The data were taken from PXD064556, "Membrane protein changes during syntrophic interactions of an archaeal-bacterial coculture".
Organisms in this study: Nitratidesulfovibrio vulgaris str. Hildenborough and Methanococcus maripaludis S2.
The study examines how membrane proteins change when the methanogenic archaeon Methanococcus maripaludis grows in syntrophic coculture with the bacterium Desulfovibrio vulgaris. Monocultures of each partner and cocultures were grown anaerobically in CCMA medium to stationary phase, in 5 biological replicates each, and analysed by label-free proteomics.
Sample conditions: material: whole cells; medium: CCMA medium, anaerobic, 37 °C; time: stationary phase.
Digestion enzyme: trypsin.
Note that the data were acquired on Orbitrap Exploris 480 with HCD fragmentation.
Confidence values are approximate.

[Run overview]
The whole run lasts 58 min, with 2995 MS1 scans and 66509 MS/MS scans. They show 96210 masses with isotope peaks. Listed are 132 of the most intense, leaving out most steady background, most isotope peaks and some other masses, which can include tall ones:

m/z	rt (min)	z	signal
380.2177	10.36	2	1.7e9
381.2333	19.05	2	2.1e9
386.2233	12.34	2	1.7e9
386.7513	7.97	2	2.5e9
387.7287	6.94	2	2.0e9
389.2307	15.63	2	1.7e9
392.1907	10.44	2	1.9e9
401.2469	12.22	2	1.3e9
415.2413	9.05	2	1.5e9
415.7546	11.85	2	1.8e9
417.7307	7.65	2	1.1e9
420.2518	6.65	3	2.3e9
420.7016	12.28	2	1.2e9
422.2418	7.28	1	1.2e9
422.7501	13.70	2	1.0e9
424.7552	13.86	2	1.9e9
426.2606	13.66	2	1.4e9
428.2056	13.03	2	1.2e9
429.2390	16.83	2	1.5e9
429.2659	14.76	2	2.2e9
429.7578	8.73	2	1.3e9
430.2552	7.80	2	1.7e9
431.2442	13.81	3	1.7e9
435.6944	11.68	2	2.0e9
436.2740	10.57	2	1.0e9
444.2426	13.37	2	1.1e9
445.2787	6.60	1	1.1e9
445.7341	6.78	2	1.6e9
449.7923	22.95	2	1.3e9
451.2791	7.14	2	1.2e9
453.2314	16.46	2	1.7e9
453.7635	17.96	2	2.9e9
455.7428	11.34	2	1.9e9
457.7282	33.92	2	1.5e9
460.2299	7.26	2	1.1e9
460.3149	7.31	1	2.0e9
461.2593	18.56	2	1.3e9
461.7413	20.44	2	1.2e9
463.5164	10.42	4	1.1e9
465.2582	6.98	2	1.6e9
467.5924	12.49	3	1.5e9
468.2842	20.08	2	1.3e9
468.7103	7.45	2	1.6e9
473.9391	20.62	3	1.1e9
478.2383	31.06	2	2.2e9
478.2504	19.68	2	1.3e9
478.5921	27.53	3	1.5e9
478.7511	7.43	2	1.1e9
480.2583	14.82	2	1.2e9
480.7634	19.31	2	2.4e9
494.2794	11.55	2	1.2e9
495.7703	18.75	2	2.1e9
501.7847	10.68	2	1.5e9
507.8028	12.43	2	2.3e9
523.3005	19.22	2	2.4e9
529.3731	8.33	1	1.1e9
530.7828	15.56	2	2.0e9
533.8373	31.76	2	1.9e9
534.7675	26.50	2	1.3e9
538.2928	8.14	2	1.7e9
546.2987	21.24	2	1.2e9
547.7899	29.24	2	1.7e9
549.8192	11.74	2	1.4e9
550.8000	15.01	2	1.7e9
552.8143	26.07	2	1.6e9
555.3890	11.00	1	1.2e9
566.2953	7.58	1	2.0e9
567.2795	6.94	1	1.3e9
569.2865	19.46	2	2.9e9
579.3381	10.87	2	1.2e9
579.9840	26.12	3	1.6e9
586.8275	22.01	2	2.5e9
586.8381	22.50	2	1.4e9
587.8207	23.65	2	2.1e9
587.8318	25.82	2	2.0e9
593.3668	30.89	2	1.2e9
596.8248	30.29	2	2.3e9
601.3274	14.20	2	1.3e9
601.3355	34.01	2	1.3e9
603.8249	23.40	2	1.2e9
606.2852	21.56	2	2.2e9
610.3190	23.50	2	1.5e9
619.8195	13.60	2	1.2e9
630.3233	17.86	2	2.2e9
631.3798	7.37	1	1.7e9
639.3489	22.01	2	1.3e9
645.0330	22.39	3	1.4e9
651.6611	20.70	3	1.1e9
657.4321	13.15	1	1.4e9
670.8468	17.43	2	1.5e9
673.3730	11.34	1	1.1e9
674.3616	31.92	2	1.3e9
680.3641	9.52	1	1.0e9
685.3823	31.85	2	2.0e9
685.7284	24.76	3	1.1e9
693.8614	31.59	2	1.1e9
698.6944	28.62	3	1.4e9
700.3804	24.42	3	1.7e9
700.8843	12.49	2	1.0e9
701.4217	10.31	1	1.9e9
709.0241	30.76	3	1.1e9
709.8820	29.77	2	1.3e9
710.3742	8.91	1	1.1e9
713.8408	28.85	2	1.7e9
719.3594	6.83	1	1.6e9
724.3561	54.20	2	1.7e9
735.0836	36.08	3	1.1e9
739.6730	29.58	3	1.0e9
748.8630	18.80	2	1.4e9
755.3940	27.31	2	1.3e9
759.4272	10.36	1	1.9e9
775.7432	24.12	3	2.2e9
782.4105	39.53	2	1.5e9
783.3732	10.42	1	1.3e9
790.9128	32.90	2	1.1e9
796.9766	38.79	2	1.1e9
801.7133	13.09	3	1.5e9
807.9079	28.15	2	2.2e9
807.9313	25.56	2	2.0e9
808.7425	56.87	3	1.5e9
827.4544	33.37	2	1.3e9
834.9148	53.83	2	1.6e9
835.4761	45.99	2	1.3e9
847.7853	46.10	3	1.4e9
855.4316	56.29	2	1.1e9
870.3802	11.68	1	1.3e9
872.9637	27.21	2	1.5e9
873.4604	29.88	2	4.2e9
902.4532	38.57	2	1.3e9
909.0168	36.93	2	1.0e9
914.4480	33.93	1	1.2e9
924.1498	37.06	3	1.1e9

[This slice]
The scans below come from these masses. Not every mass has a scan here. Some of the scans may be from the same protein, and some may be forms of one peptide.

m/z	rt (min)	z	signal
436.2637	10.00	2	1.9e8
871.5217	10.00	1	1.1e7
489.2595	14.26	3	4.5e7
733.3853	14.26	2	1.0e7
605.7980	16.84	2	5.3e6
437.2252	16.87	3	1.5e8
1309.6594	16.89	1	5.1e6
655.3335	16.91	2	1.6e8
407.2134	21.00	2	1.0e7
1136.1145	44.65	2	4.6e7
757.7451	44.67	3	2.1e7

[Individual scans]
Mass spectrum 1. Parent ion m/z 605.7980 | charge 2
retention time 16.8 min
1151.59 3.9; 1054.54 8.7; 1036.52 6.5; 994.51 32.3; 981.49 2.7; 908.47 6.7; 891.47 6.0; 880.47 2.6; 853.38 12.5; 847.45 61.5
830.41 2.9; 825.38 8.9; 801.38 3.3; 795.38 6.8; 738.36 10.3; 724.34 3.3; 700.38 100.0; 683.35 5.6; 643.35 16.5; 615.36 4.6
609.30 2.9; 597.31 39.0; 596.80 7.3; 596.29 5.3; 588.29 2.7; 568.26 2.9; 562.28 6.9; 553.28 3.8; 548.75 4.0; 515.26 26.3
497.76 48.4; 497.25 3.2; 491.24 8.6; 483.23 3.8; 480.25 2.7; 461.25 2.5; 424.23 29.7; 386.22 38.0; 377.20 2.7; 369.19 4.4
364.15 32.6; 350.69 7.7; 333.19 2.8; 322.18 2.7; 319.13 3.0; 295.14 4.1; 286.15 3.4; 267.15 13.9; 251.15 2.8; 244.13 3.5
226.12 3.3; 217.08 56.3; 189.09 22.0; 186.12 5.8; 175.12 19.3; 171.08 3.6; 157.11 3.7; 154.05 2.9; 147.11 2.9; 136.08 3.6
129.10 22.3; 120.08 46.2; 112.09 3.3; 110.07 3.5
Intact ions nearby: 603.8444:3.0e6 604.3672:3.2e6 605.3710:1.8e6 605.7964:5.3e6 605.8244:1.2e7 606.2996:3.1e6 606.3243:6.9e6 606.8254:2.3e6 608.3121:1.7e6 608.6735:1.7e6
First choice: SEFFGKEPNR (confidence 0.99)
Source protein: Chaperone protein DnaK (dnaK, Q72DW8, Nitratidesulfovibrio vulgaris)
Marked peaks: y1 at 175.12, y3 at 386.22, y4 at 515.26, y5 at 643.35, y5++ at 322.18, y6 at 700.38, y6++ at 350.69, y7 at 847.45, y7++ at 424.23, y8 at 994.51, y8++ at 497.76, y9++ at 562.28, b2 at 217.08, b3 at 364.15, b7 at 825.38, y1-H2O at 157.11, y3-NH3 at 369.19, y4-H2O at 497.25, y6-NH3 at 683.35, y7-NH3 at 830.41, y9-H2O++ at 553.28, a2 at 189.09, precursor-H2O++ at 596.80, internal GK at 186.12, internal FF-CO at 267.15, internal FF at 295.14, internal FGK at 333.19, imm(R-NH3) at 112.09, imm(F) at 120.08

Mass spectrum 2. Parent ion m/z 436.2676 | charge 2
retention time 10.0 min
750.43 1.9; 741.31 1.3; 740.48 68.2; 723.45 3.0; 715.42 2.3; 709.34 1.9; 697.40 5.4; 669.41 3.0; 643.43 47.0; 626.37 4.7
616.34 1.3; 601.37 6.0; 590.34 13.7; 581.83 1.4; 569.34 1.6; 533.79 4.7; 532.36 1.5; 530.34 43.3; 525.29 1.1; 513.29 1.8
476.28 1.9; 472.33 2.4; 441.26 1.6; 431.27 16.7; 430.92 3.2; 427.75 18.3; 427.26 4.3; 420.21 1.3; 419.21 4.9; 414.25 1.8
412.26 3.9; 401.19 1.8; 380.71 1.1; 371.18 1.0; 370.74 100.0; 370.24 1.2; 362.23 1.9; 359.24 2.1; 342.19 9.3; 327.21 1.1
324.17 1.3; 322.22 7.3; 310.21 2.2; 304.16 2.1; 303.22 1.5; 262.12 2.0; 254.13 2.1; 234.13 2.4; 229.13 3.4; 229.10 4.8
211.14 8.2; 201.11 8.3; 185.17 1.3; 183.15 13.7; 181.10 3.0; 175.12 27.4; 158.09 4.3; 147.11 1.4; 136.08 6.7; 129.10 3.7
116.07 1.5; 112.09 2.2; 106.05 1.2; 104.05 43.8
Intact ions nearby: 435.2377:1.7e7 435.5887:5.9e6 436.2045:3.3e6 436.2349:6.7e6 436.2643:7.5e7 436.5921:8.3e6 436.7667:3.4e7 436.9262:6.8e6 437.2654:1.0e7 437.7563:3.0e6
First choice: MPLVQKR (confidence 0.99)
Source protein: Chaperone protein DnaK (dnaK, Q72DW8, Nitratidesulfovibrio vulgaris)
Marked peaks: y1 at 175.12, y2 at 303.22, y3 at 431.27, y4 at 530.34, y5 at 643.43, y5++ at 322.22, y6 at 740.48, y6++ at 370.74, b2 at 229.10, b3 at 342.19, b4 at 441.26, y1-NH3 at 158.09, y6-NH3 at 723.45, y6-NH3++ at 362.23, b3-H2O at 324.17, a2 at 201.11, precursor-H2O++ at 427.26, precursor-NH3++ at 427.75, internal PL-CO at 183.15, internal PL at 211.14, internal PLV at 310.21, imm(M) at 104.05, imm(R-NH3) at 112.09

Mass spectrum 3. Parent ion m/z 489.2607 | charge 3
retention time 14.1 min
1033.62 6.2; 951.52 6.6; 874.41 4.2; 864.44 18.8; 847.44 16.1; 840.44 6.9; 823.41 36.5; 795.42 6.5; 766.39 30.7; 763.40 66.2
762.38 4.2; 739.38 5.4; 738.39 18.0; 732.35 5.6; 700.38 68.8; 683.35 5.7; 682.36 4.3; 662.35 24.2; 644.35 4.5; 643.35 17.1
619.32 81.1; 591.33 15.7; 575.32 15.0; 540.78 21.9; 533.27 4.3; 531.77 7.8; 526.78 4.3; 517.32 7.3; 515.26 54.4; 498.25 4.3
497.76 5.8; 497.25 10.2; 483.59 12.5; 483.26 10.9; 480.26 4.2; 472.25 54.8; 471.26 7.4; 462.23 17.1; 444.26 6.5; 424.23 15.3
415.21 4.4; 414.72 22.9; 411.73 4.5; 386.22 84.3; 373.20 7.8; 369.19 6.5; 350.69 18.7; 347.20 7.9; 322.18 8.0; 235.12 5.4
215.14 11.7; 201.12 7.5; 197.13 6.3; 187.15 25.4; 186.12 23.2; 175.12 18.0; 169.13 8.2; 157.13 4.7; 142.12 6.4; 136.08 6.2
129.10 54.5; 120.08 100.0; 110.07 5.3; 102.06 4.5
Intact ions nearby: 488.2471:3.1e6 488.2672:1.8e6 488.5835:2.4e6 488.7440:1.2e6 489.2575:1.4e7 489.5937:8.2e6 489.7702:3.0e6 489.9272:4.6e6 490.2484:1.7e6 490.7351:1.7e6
Compared with scan 1, the neutral mass is about 255.18 Da heavier. Recurring here: scan 1's y4, y5, y5++, y6, y6++, y7, y7++ and y8++. Moved by the same mass: scan 1's b2 to 472.25 (b4 here), b3 to 619.32 (b5 here).
First choice: RVSEFFGKEPNR (confidence 0.99)
Source protein: Chaperone protein DnaK (dnaK, Q72DW8, Nitratidesulfovibrio vulgaris)
Marked peaks: y1 at 175.12, y3 at 386.22, y4 at 515.26, y5 at 643.35, y5++ at 322.18, y6 at 700.38, y6++ at 350.69, y7 at 847.44, y7++ at 424.23, y8++ at 497.76, b4 at 472.25, b5 at 619.32, b6 at 766.39, b7 at 823.41, b8 at 951.52, b9++ at 540.78, y3-NH3 at 369.19, y4-H2O at 497.25, y6-H2O at 682.36, y6-NH3 at 683.35, b9-H2O++ at 531.77, a4 at 444.26, a5 at 591.33, a6 at 738.39, a7 at 795.42, precursor-H2O+++ at 483.26, precursor-NH3+++ at 483.59, internal GK at 186.12, imm(E) at 102.06, imm(F) at 120.08

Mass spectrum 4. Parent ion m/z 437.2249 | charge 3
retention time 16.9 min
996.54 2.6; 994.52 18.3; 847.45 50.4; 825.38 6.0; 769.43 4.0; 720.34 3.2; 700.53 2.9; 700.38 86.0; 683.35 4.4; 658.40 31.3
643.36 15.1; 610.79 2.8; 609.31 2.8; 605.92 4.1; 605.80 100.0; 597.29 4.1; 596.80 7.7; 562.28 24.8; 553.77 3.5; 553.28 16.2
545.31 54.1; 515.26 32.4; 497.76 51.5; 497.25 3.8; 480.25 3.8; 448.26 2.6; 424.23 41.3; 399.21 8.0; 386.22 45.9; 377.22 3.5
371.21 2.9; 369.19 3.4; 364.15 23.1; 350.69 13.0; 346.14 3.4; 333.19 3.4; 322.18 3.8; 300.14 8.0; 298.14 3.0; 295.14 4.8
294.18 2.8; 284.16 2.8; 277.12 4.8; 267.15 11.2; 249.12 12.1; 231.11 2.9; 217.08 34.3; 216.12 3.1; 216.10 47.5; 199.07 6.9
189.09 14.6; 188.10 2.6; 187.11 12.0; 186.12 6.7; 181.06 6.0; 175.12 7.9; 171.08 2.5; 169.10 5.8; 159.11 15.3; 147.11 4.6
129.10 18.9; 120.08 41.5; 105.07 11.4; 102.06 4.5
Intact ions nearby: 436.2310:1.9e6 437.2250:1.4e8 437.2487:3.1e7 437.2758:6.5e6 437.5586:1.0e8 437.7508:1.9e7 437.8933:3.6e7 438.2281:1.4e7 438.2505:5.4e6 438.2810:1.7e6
Compared with scan 1, this peptide measures about 99.07 Da heavier. The peaks in common include that scan's y5++, y6, y6++, y7, y7++, y8, y8++ and y9++.
First choice: VSEFFGKEPNR (confidence 0.99)
Source protein: Chaperone protein DnaK (dnaK, Q72DW8, Nitratidesulfovibrio vulgaris)
Marked peaks: y1 at 175.12, y3 at 386.22, y4 at 515.26, y5 at 643.36, y5++ at 322.18, y6 at 700.38, y6++ at 350.69, y7 at 847.45, y7++ at 424.23, y8 at 994.52, y8++ at 497.76, y9++ at 562.28, y10++ at 605.80, b2 at 187.11, y3-NH3 at 369.19, y4-H2O at 497.25, y4-H2O++ at 249.12, y6-NH3 at 683.35, y9-H2O++ at 553.28, y9-NH3++ at 553.77, y10-H2O++ at 596.80, y10-NH3++ at 597.29, b2-H2O at 169.10, b3-H2O at 298.14, a2 at 159.11, internal GK at 186.12, internal SE-CO at 189.09, internal SE-H2O at 199.07, internal SE at 217.08, internal FF-CO at 267.15, internal EF at 277.12, internal FF at 295.14, internal FGK at 333.19, internal SEF-H2O at 346.14, internal SEF at 364.15, imm(E) at 102.06, imm(F) at 120.08
Probably mixed in: SQIPAMVK [z=2] - y1 at 147.11, b2 at 216.10, y3 at 377.22, y4 at 448.26, y5 at 545.31, y6 at 658.40

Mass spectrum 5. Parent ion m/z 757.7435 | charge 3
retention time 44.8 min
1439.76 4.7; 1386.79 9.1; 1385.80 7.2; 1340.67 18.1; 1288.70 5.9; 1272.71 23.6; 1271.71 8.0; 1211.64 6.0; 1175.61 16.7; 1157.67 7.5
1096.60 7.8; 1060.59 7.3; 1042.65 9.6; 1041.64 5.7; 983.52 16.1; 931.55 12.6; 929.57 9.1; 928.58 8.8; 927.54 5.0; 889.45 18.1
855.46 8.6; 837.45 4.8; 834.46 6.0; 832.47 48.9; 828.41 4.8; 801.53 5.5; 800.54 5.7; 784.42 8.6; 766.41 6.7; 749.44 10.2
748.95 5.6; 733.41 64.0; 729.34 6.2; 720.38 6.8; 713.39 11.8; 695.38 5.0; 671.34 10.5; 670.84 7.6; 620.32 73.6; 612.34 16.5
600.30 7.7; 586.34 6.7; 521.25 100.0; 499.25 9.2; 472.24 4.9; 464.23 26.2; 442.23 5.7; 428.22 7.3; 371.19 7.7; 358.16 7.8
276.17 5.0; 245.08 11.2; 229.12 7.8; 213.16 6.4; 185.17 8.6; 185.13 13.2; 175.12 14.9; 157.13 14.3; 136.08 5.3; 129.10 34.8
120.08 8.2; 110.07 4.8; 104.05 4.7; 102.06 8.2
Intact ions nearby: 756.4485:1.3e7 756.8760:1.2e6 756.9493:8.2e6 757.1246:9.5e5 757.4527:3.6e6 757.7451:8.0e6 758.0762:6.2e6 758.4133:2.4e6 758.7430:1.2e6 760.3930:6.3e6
First choice: ALADAGLTAAQIDEVVLVGGMTR (confidence 0.99)
Source protein: Chaperone protein DnaK (dnaK, Q72DW8, Nitratidesulfovibrio vulgaris)
Marked peaks: y1 at 175.12, y2 at 276.17, y4 at 464.23, y5 at 521.25, y6 at 620.32, y7 at 733.41, y8 at 832.47, y9 at 931.55, y10 at 1060.59, y11 at 1175.61, y12 at 1288.70, b2 at 185.13, b4 at 371.19, b5 at 442.23, b6 at 499.25, b7 at 612.34, b8 at 713.39, b9 at 784.42, b10 at 855.46, b11 at 983.52, b12 at 1096.60, b13 at 1211.64, b14 at 1340.67, b15 at 1439.76, b8-H2O at 695.38, b9-H2O at 766.41, b10-H2O at 837.45, a2 at 157.13, internal VL-CO at 185.17, internal VL at 213.16, internal ID at 229.12, internal DE at 245.08, internal IDE at 358.16, imm(E) at 102.06, imm(M) at 104.05

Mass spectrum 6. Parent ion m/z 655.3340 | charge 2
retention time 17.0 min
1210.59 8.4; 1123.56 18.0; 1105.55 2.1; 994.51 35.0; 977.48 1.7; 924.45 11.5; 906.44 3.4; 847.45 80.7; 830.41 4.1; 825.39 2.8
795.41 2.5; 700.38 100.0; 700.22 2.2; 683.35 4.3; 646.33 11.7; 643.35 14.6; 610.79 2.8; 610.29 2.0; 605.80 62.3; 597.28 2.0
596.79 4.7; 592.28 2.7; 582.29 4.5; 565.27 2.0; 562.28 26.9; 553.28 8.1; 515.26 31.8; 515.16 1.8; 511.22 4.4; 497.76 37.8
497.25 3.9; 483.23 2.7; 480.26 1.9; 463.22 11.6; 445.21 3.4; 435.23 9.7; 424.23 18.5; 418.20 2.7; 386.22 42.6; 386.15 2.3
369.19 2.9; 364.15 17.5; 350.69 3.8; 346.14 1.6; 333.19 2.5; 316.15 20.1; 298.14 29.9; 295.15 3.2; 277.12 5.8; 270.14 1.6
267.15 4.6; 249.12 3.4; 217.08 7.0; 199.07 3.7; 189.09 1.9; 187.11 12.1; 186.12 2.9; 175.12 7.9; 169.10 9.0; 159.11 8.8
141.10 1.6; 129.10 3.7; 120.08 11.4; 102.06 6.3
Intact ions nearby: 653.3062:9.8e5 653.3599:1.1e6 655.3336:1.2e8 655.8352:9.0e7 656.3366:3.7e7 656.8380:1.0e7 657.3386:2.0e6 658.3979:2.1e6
The same neutral mass as scan 4, in a different charge state and at about the same time. Shared peaks include scan 4's y6, y6++, y7, y7++, y8, y8++, y9++ and y10++.
First choice: VSEFFGKEPNR (confidence 0.99)
Source protein: Chaperone protein DnaK (dnaK, Q72DW8, Nitratidesulfovibrio vulgaris)
Marked peaks: y1 at 175.12, y3 at 386.22, y4 at 515.26, y5 at 643.35, y6 at 700.38, y6++ at 350.69, y7 at 847.45, y7++ at 424.23, y8 at 994.51, y8++ at 497.76, y9 at 1123.56, y9++ at 562.28, y10 at 1210.59, y10++ at 605.80, b2 at 187.11, b3 at 316.15, b4 at 463.22, b5 at 610.29, b7 at 795.41, b8 at 924.45, y3-NH3 at 369.19, y4-H2O at 497.25, y6-NH3 at 683.35, y7-NH3 at 830.41, y8-NH3 at 977.48, y9-H2O at 1105.55, y9-H2O++ at 553.28, y10-H2O++ at 596.79, y10-NH3++ at 597.28, b2-H2O at 169.10, b3-H2O at 298.14, b4-H2O at 445.21, b5-H2O at 592.28, b8-H2O at 906.44, a2 at 159.11, a4 at 435.23, a5 at 582.29, precursor-H2O++ at 646.33, internal GK at 186.12, internal SE-CO at 189.09, internal SE-H2O at 199.07, internal SE at 217.08, internal EF-CO at 249.12, internal FF-CO at 267.15, internal EF at 277.12, internal FF at 295.15, internal FGK at 333.19, internal SEF-H2O at 346.14, internal SEF at 364.15, internal SEFF at 511.22, imm(E) at 102.06, imm(F) at 120.08

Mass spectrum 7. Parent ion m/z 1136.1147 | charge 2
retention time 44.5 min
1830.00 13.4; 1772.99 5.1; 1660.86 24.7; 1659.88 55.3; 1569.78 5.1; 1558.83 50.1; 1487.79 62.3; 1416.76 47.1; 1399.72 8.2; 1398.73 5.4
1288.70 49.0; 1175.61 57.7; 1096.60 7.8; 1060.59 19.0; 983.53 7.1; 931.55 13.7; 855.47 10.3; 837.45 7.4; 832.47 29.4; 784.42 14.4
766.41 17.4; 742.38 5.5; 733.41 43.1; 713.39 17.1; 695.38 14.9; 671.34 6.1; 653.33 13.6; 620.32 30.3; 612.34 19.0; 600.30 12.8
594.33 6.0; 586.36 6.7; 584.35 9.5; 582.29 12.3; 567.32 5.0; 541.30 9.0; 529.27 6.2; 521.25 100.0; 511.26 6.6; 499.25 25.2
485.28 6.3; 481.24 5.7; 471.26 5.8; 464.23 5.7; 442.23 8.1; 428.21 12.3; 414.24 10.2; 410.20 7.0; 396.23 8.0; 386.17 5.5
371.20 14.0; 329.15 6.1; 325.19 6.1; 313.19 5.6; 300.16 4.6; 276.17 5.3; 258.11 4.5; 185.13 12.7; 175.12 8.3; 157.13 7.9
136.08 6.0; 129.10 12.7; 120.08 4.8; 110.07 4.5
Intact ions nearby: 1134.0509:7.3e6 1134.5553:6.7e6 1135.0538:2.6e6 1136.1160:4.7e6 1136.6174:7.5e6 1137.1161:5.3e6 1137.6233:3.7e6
The same neutral mass as scan 5, in a different charge state and at about the same time. Recurring here: scan 5's y5, y6, y7, y8, y9, y10, y11 and y12.
First choice: ALADAGLTAAQIDEVVLVGGMTR (confidence 0.99)
Source protein: Chaperone protein DnaK (dnaK, Q72DW8, Nitratidesulfovibrio vulgaris)
Marked peaks: y1 at 175.12, y2 at 276.17, y4 at 464.23, y5 at 521.25, y6 at 620.32, y7 at 733.41, y8 at 832.47, y9 at 931.55, y10 at 1060.59, y11 at 1175.61, y12 at 1288.70, y13 at 1416.76, y14 at 1487.79, y15 at 1558.83, y16 at 1659.88, y18 at 1830.00, b2 at 185.13, b4 at 371.20, b5 at 442.23, b6 at 499.25, b7 at 612.34, b8 at 713.39, b9 at 784.42, b10 at 855.47, b11 at 983.53, b12 at 1096.60, y13-H2O at 1398.73, y13-NH3 at 1399.72, b6-H2O at 481.24, b7-H2O at 594.33, b8-H2O at 695.38, b9-H2O at 766.41, b10-H2O at 837.45, a2 at 157.13, a5 at 414.24, a7 at 584.35, internal ADA at 258.11, internal LAD at 300.16, internal AQI at 313.19, internal AQID at 428.21

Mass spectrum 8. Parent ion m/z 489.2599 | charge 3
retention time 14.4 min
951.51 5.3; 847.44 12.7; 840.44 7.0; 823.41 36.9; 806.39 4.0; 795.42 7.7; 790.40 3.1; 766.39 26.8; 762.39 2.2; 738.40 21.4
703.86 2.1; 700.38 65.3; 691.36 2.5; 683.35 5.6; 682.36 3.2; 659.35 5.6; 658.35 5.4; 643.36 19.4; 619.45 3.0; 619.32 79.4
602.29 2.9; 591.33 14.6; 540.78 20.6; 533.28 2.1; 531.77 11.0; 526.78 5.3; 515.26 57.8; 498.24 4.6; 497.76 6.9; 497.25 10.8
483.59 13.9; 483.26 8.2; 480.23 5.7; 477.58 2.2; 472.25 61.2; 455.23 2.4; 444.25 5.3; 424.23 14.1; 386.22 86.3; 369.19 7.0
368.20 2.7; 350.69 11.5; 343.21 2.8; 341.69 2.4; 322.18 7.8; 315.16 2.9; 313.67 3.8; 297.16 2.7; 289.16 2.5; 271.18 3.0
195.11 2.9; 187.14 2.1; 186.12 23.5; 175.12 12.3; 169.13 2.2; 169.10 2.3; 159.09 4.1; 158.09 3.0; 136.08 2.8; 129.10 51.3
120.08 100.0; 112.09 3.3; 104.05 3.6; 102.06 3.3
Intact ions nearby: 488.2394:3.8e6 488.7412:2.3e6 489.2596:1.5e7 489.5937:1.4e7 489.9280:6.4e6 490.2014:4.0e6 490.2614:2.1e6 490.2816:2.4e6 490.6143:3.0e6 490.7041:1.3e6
Same precursor as scan 3 and at about the same time. Recurring here: that scan's y4, y5, y5++, y6, y6++, y7, y7++ and y8++.
First choice: RVSEFFGKEPNR (confidence 0.99)
Source protein: Chaperone protein DnaK (dnaK, Q72DW8, Nitratidesulfovibrio vulgaris)
Marked peaks: y1 at 175.12, y2 at 289.16, y3 at 386.22, y4 at 515.26, y5 at 643.36, y5++ at 322.18, y6 at 700.38, y6++ at 350.69, y7 at 847.44, y7++ at 424.23, y8++ at 497.76, b3 at 343.21, b4 at 472.25, b5 at 619.32, b6 at 766.39, b7 at 823.41, b8 at 951.51, b9++ at 540.78, y1-NH3 at 158.09, y3-H2O at 368.20, y3-NH3 at 369.19, y4-H2O at 497.25, y5-NH3++ at 313.67, y6-H2O at 682.36, y6-NH3 at 683.35, y6-H2O++ at 341.69, b4-NH3 at 455.23, b5-NH3 at 602.29, b7-NH3 at 806.39, b9-H2O++ at 531.77, a5 at 591.33, a6 at 738.40, a7 at 795.42, precursor-H2O+++ at 483.26, precursor-NH3+++ at 483.59, internal GK at 186.12, imm(E) at 102.06, imm(R-NH3) at 112.09, imm(F) at 120.08

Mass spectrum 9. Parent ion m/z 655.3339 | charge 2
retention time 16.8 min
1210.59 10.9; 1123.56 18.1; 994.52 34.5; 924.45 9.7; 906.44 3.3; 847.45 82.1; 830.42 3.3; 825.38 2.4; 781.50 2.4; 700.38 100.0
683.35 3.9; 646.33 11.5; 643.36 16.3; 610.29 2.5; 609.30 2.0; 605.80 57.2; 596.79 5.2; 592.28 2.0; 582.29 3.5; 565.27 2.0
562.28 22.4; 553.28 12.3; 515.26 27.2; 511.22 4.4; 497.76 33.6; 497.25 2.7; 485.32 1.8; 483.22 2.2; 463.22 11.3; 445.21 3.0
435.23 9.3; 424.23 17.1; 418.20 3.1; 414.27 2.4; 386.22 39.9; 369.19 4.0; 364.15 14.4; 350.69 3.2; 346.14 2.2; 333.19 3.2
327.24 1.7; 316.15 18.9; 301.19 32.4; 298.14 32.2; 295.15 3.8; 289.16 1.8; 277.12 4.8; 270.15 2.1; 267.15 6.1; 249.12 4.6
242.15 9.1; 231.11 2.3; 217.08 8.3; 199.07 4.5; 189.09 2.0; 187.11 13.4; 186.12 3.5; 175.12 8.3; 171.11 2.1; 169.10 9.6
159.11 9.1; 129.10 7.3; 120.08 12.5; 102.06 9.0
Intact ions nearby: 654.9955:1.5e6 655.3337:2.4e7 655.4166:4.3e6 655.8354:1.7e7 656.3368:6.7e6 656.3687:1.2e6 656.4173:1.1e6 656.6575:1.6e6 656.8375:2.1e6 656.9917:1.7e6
The same precursor as scan 6 and at about the same time. The peaks in common include that scan's y7, y7++, y8, y8++, y9, y9++, y10 and y10++.
First choice: VSEFFGKEPNR (confidence 0.99)
Source protein: Chaperone protein DnaK (dnaK, Q72DW8, Nitratidesulfovibrio vulgaris)
Marked peaks: y1 at 175.12, y3 at 386.22, y4 at 515.26, y5 at 643.36, y6 at 700.38, y6++ at 350.69, y7 at 847.45, y7++ at 424.23, y8 at 994.52, y8++ at 497.76, y9 at 1123.56, y9++ at 562.28, y10 at 1210.59, y10++ at 605.80, b2 at 187.11, b3 at 316.15, b4 at 463.22, b5 at 610.29, b8 at 924.45, y3-NH3 at 369.19, y4-H2O at 497.25, y6-NH3 at 683.35, y7-NH3 at 830.42, y9-H2O++ at 553.28, y10-H2O++ at 596.79, b2-H2O at 169.10, b3-H2O at 298.14, b4-H2O at 445.21, b5-H2O at 592.28, b8-H2O at 906.44, a2 at 159.11, a4 at 435.23, a5 at 582.29, precursor-H2O++ at 646.33, internal GK at 186.12, internal SE-CO at 189.09, internal SE-H2O at 199.07, internal SE at 217.08, internal EF-CO at 249.12, internal FF-CO at 267.15, internal EF at 277.12, internal FF at 295.15, internal FGK at 333.19, internal SEF-H2O at 346.14, internal SEF at 364.15, internal SEFF at 511.22, imm(E) at 102.06, imm(F) at 120.08

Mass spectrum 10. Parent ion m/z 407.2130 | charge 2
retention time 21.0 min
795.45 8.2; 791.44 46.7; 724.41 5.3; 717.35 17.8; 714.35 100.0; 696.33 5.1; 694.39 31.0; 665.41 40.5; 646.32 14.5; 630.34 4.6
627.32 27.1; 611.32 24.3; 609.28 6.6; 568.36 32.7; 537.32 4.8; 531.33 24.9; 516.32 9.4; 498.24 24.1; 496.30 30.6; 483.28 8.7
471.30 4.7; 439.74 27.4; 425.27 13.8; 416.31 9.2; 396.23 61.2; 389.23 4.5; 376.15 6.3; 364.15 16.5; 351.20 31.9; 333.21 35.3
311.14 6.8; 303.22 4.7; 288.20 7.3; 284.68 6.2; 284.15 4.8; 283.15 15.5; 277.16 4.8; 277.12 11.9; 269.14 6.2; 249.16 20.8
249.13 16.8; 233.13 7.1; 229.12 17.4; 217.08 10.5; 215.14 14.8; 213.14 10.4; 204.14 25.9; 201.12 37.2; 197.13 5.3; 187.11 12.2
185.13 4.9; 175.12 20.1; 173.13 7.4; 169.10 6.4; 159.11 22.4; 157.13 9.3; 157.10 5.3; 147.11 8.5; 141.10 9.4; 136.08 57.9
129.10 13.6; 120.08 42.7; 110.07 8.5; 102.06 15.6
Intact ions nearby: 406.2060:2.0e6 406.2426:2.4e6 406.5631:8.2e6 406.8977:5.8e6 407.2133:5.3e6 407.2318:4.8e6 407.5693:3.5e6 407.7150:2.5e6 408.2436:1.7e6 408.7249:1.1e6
Against scan 4, this peptide measures about 496.24 Da lighter. Recurring here: scan 4's b2. Shifted by that mass: scan 4's y5 to 147.11 (y1 here), y6 to 204.14 (y2 here), y7 to 351.20 (y3 here).
First choice: VSEFFGK (confidence 0.95)
Source protein: Chaperone protein DnaK (dnaK, Q72DW8, Nitratidesulfovibrio vulgaris)
Marked peaks: y1 at 147.11, y2 at 204.14, y3 at 351.20, y5 at 627.32, y6 at 714.35, b2 at 187.11, y1-H2O at 129.10, b2-H2O at 169.10, a2 at 159.11, internal SEF at 364.15, imm(E) at 102.06, imm(F) at 120.08

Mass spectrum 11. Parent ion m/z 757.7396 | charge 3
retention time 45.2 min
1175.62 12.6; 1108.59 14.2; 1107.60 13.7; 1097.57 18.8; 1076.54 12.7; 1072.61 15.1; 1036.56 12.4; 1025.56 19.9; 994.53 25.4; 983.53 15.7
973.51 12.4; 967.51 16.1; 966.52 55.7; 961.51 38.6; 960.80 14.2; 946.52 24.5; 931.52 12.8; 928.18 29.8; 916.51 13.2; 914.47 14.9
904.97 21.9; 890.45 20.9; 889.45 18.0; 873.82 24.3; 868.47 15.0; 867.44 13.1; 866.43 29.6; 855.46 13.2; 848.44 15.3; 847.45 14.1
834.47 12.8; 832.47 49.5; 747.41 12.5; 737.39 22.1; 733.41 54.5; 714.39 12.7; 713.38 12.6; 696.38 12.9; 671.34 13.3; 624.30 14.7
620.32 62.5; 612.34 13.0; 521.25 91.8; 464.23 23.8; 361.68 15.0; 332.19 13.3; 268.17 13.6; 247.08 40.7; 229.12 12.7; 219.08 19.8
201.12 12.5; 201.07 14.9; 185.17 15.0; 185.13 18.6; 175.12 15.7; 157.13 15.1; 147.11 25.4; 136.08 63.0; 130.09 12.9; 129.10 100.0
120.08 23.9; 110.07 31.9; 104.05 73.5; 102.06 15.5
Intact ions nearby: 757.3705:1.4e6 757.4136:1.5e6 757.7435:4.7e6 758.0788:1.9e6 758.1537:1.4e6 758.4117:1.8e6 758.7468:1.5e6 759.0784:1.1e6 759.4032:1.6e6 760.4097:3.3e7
The same precursor as scan 5 and at about the same time. Shared peaks include that scan's b11, y1, y4, y5, y6, y7, y8 and y11.
First choice: ALADAGLTAAQIDEVVLVGGMTR (confidence 0.99)
Source protein: Chaperone protein DnaK (dnaK, Q72DW8, Nitratidesulfovibrio vulgaris)
Marked peaks: y1 at 175.12, y4 at 464.23, y5 at 521.25, y6 at 620.32, y7 at 733.41, y8 at 832.47, y11 at 1175.62, b2 at 185.13, b7 at 612.34, b8 at 713.38, b10 at 855.46, b11 at 983.53, a2 at 157.13, imm(E) at 102.06, imm(M) at 104.05

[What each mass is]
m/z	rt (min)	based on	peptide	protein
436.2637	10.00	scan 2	MPLVQKR	dnaK
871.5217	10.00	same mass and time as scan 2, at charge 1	MPLVQKR	dnaK
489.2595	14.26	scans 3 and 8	RVSEFFGKEPNR	dnaK
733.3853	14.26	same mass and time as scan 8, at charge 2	RVSEFFGKEPNR	dnaK
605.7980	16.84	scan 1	SEFFGKEPNR	dnaK
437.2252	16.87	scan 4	VSEFFGKEPNR	dnaK
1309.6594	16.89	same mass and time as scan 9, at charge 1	VSEFFGKEPNR	dnaK
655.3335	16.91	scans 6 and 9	VSEFFGKEPNR	dnaK
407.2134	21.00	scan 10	VSEFFGK	dnaK
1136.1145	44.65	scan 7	ALADAGLTAAQIDEVVLVGGMTR	dnaK
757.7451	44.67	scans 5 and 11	ALADAGLTAAQIDEVVLVGGMTR	dnaK

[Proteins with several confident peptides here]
- Scans 1, 2, 3, 4, 5, 6, 7, 8, 9, 10 and 11: 6 peptides of Chaperone protein DnaK (dnaK, Q72DW8, Nitratidesulfovibrio vulgaris). These scans cover residues 318-358 of its 636 residues.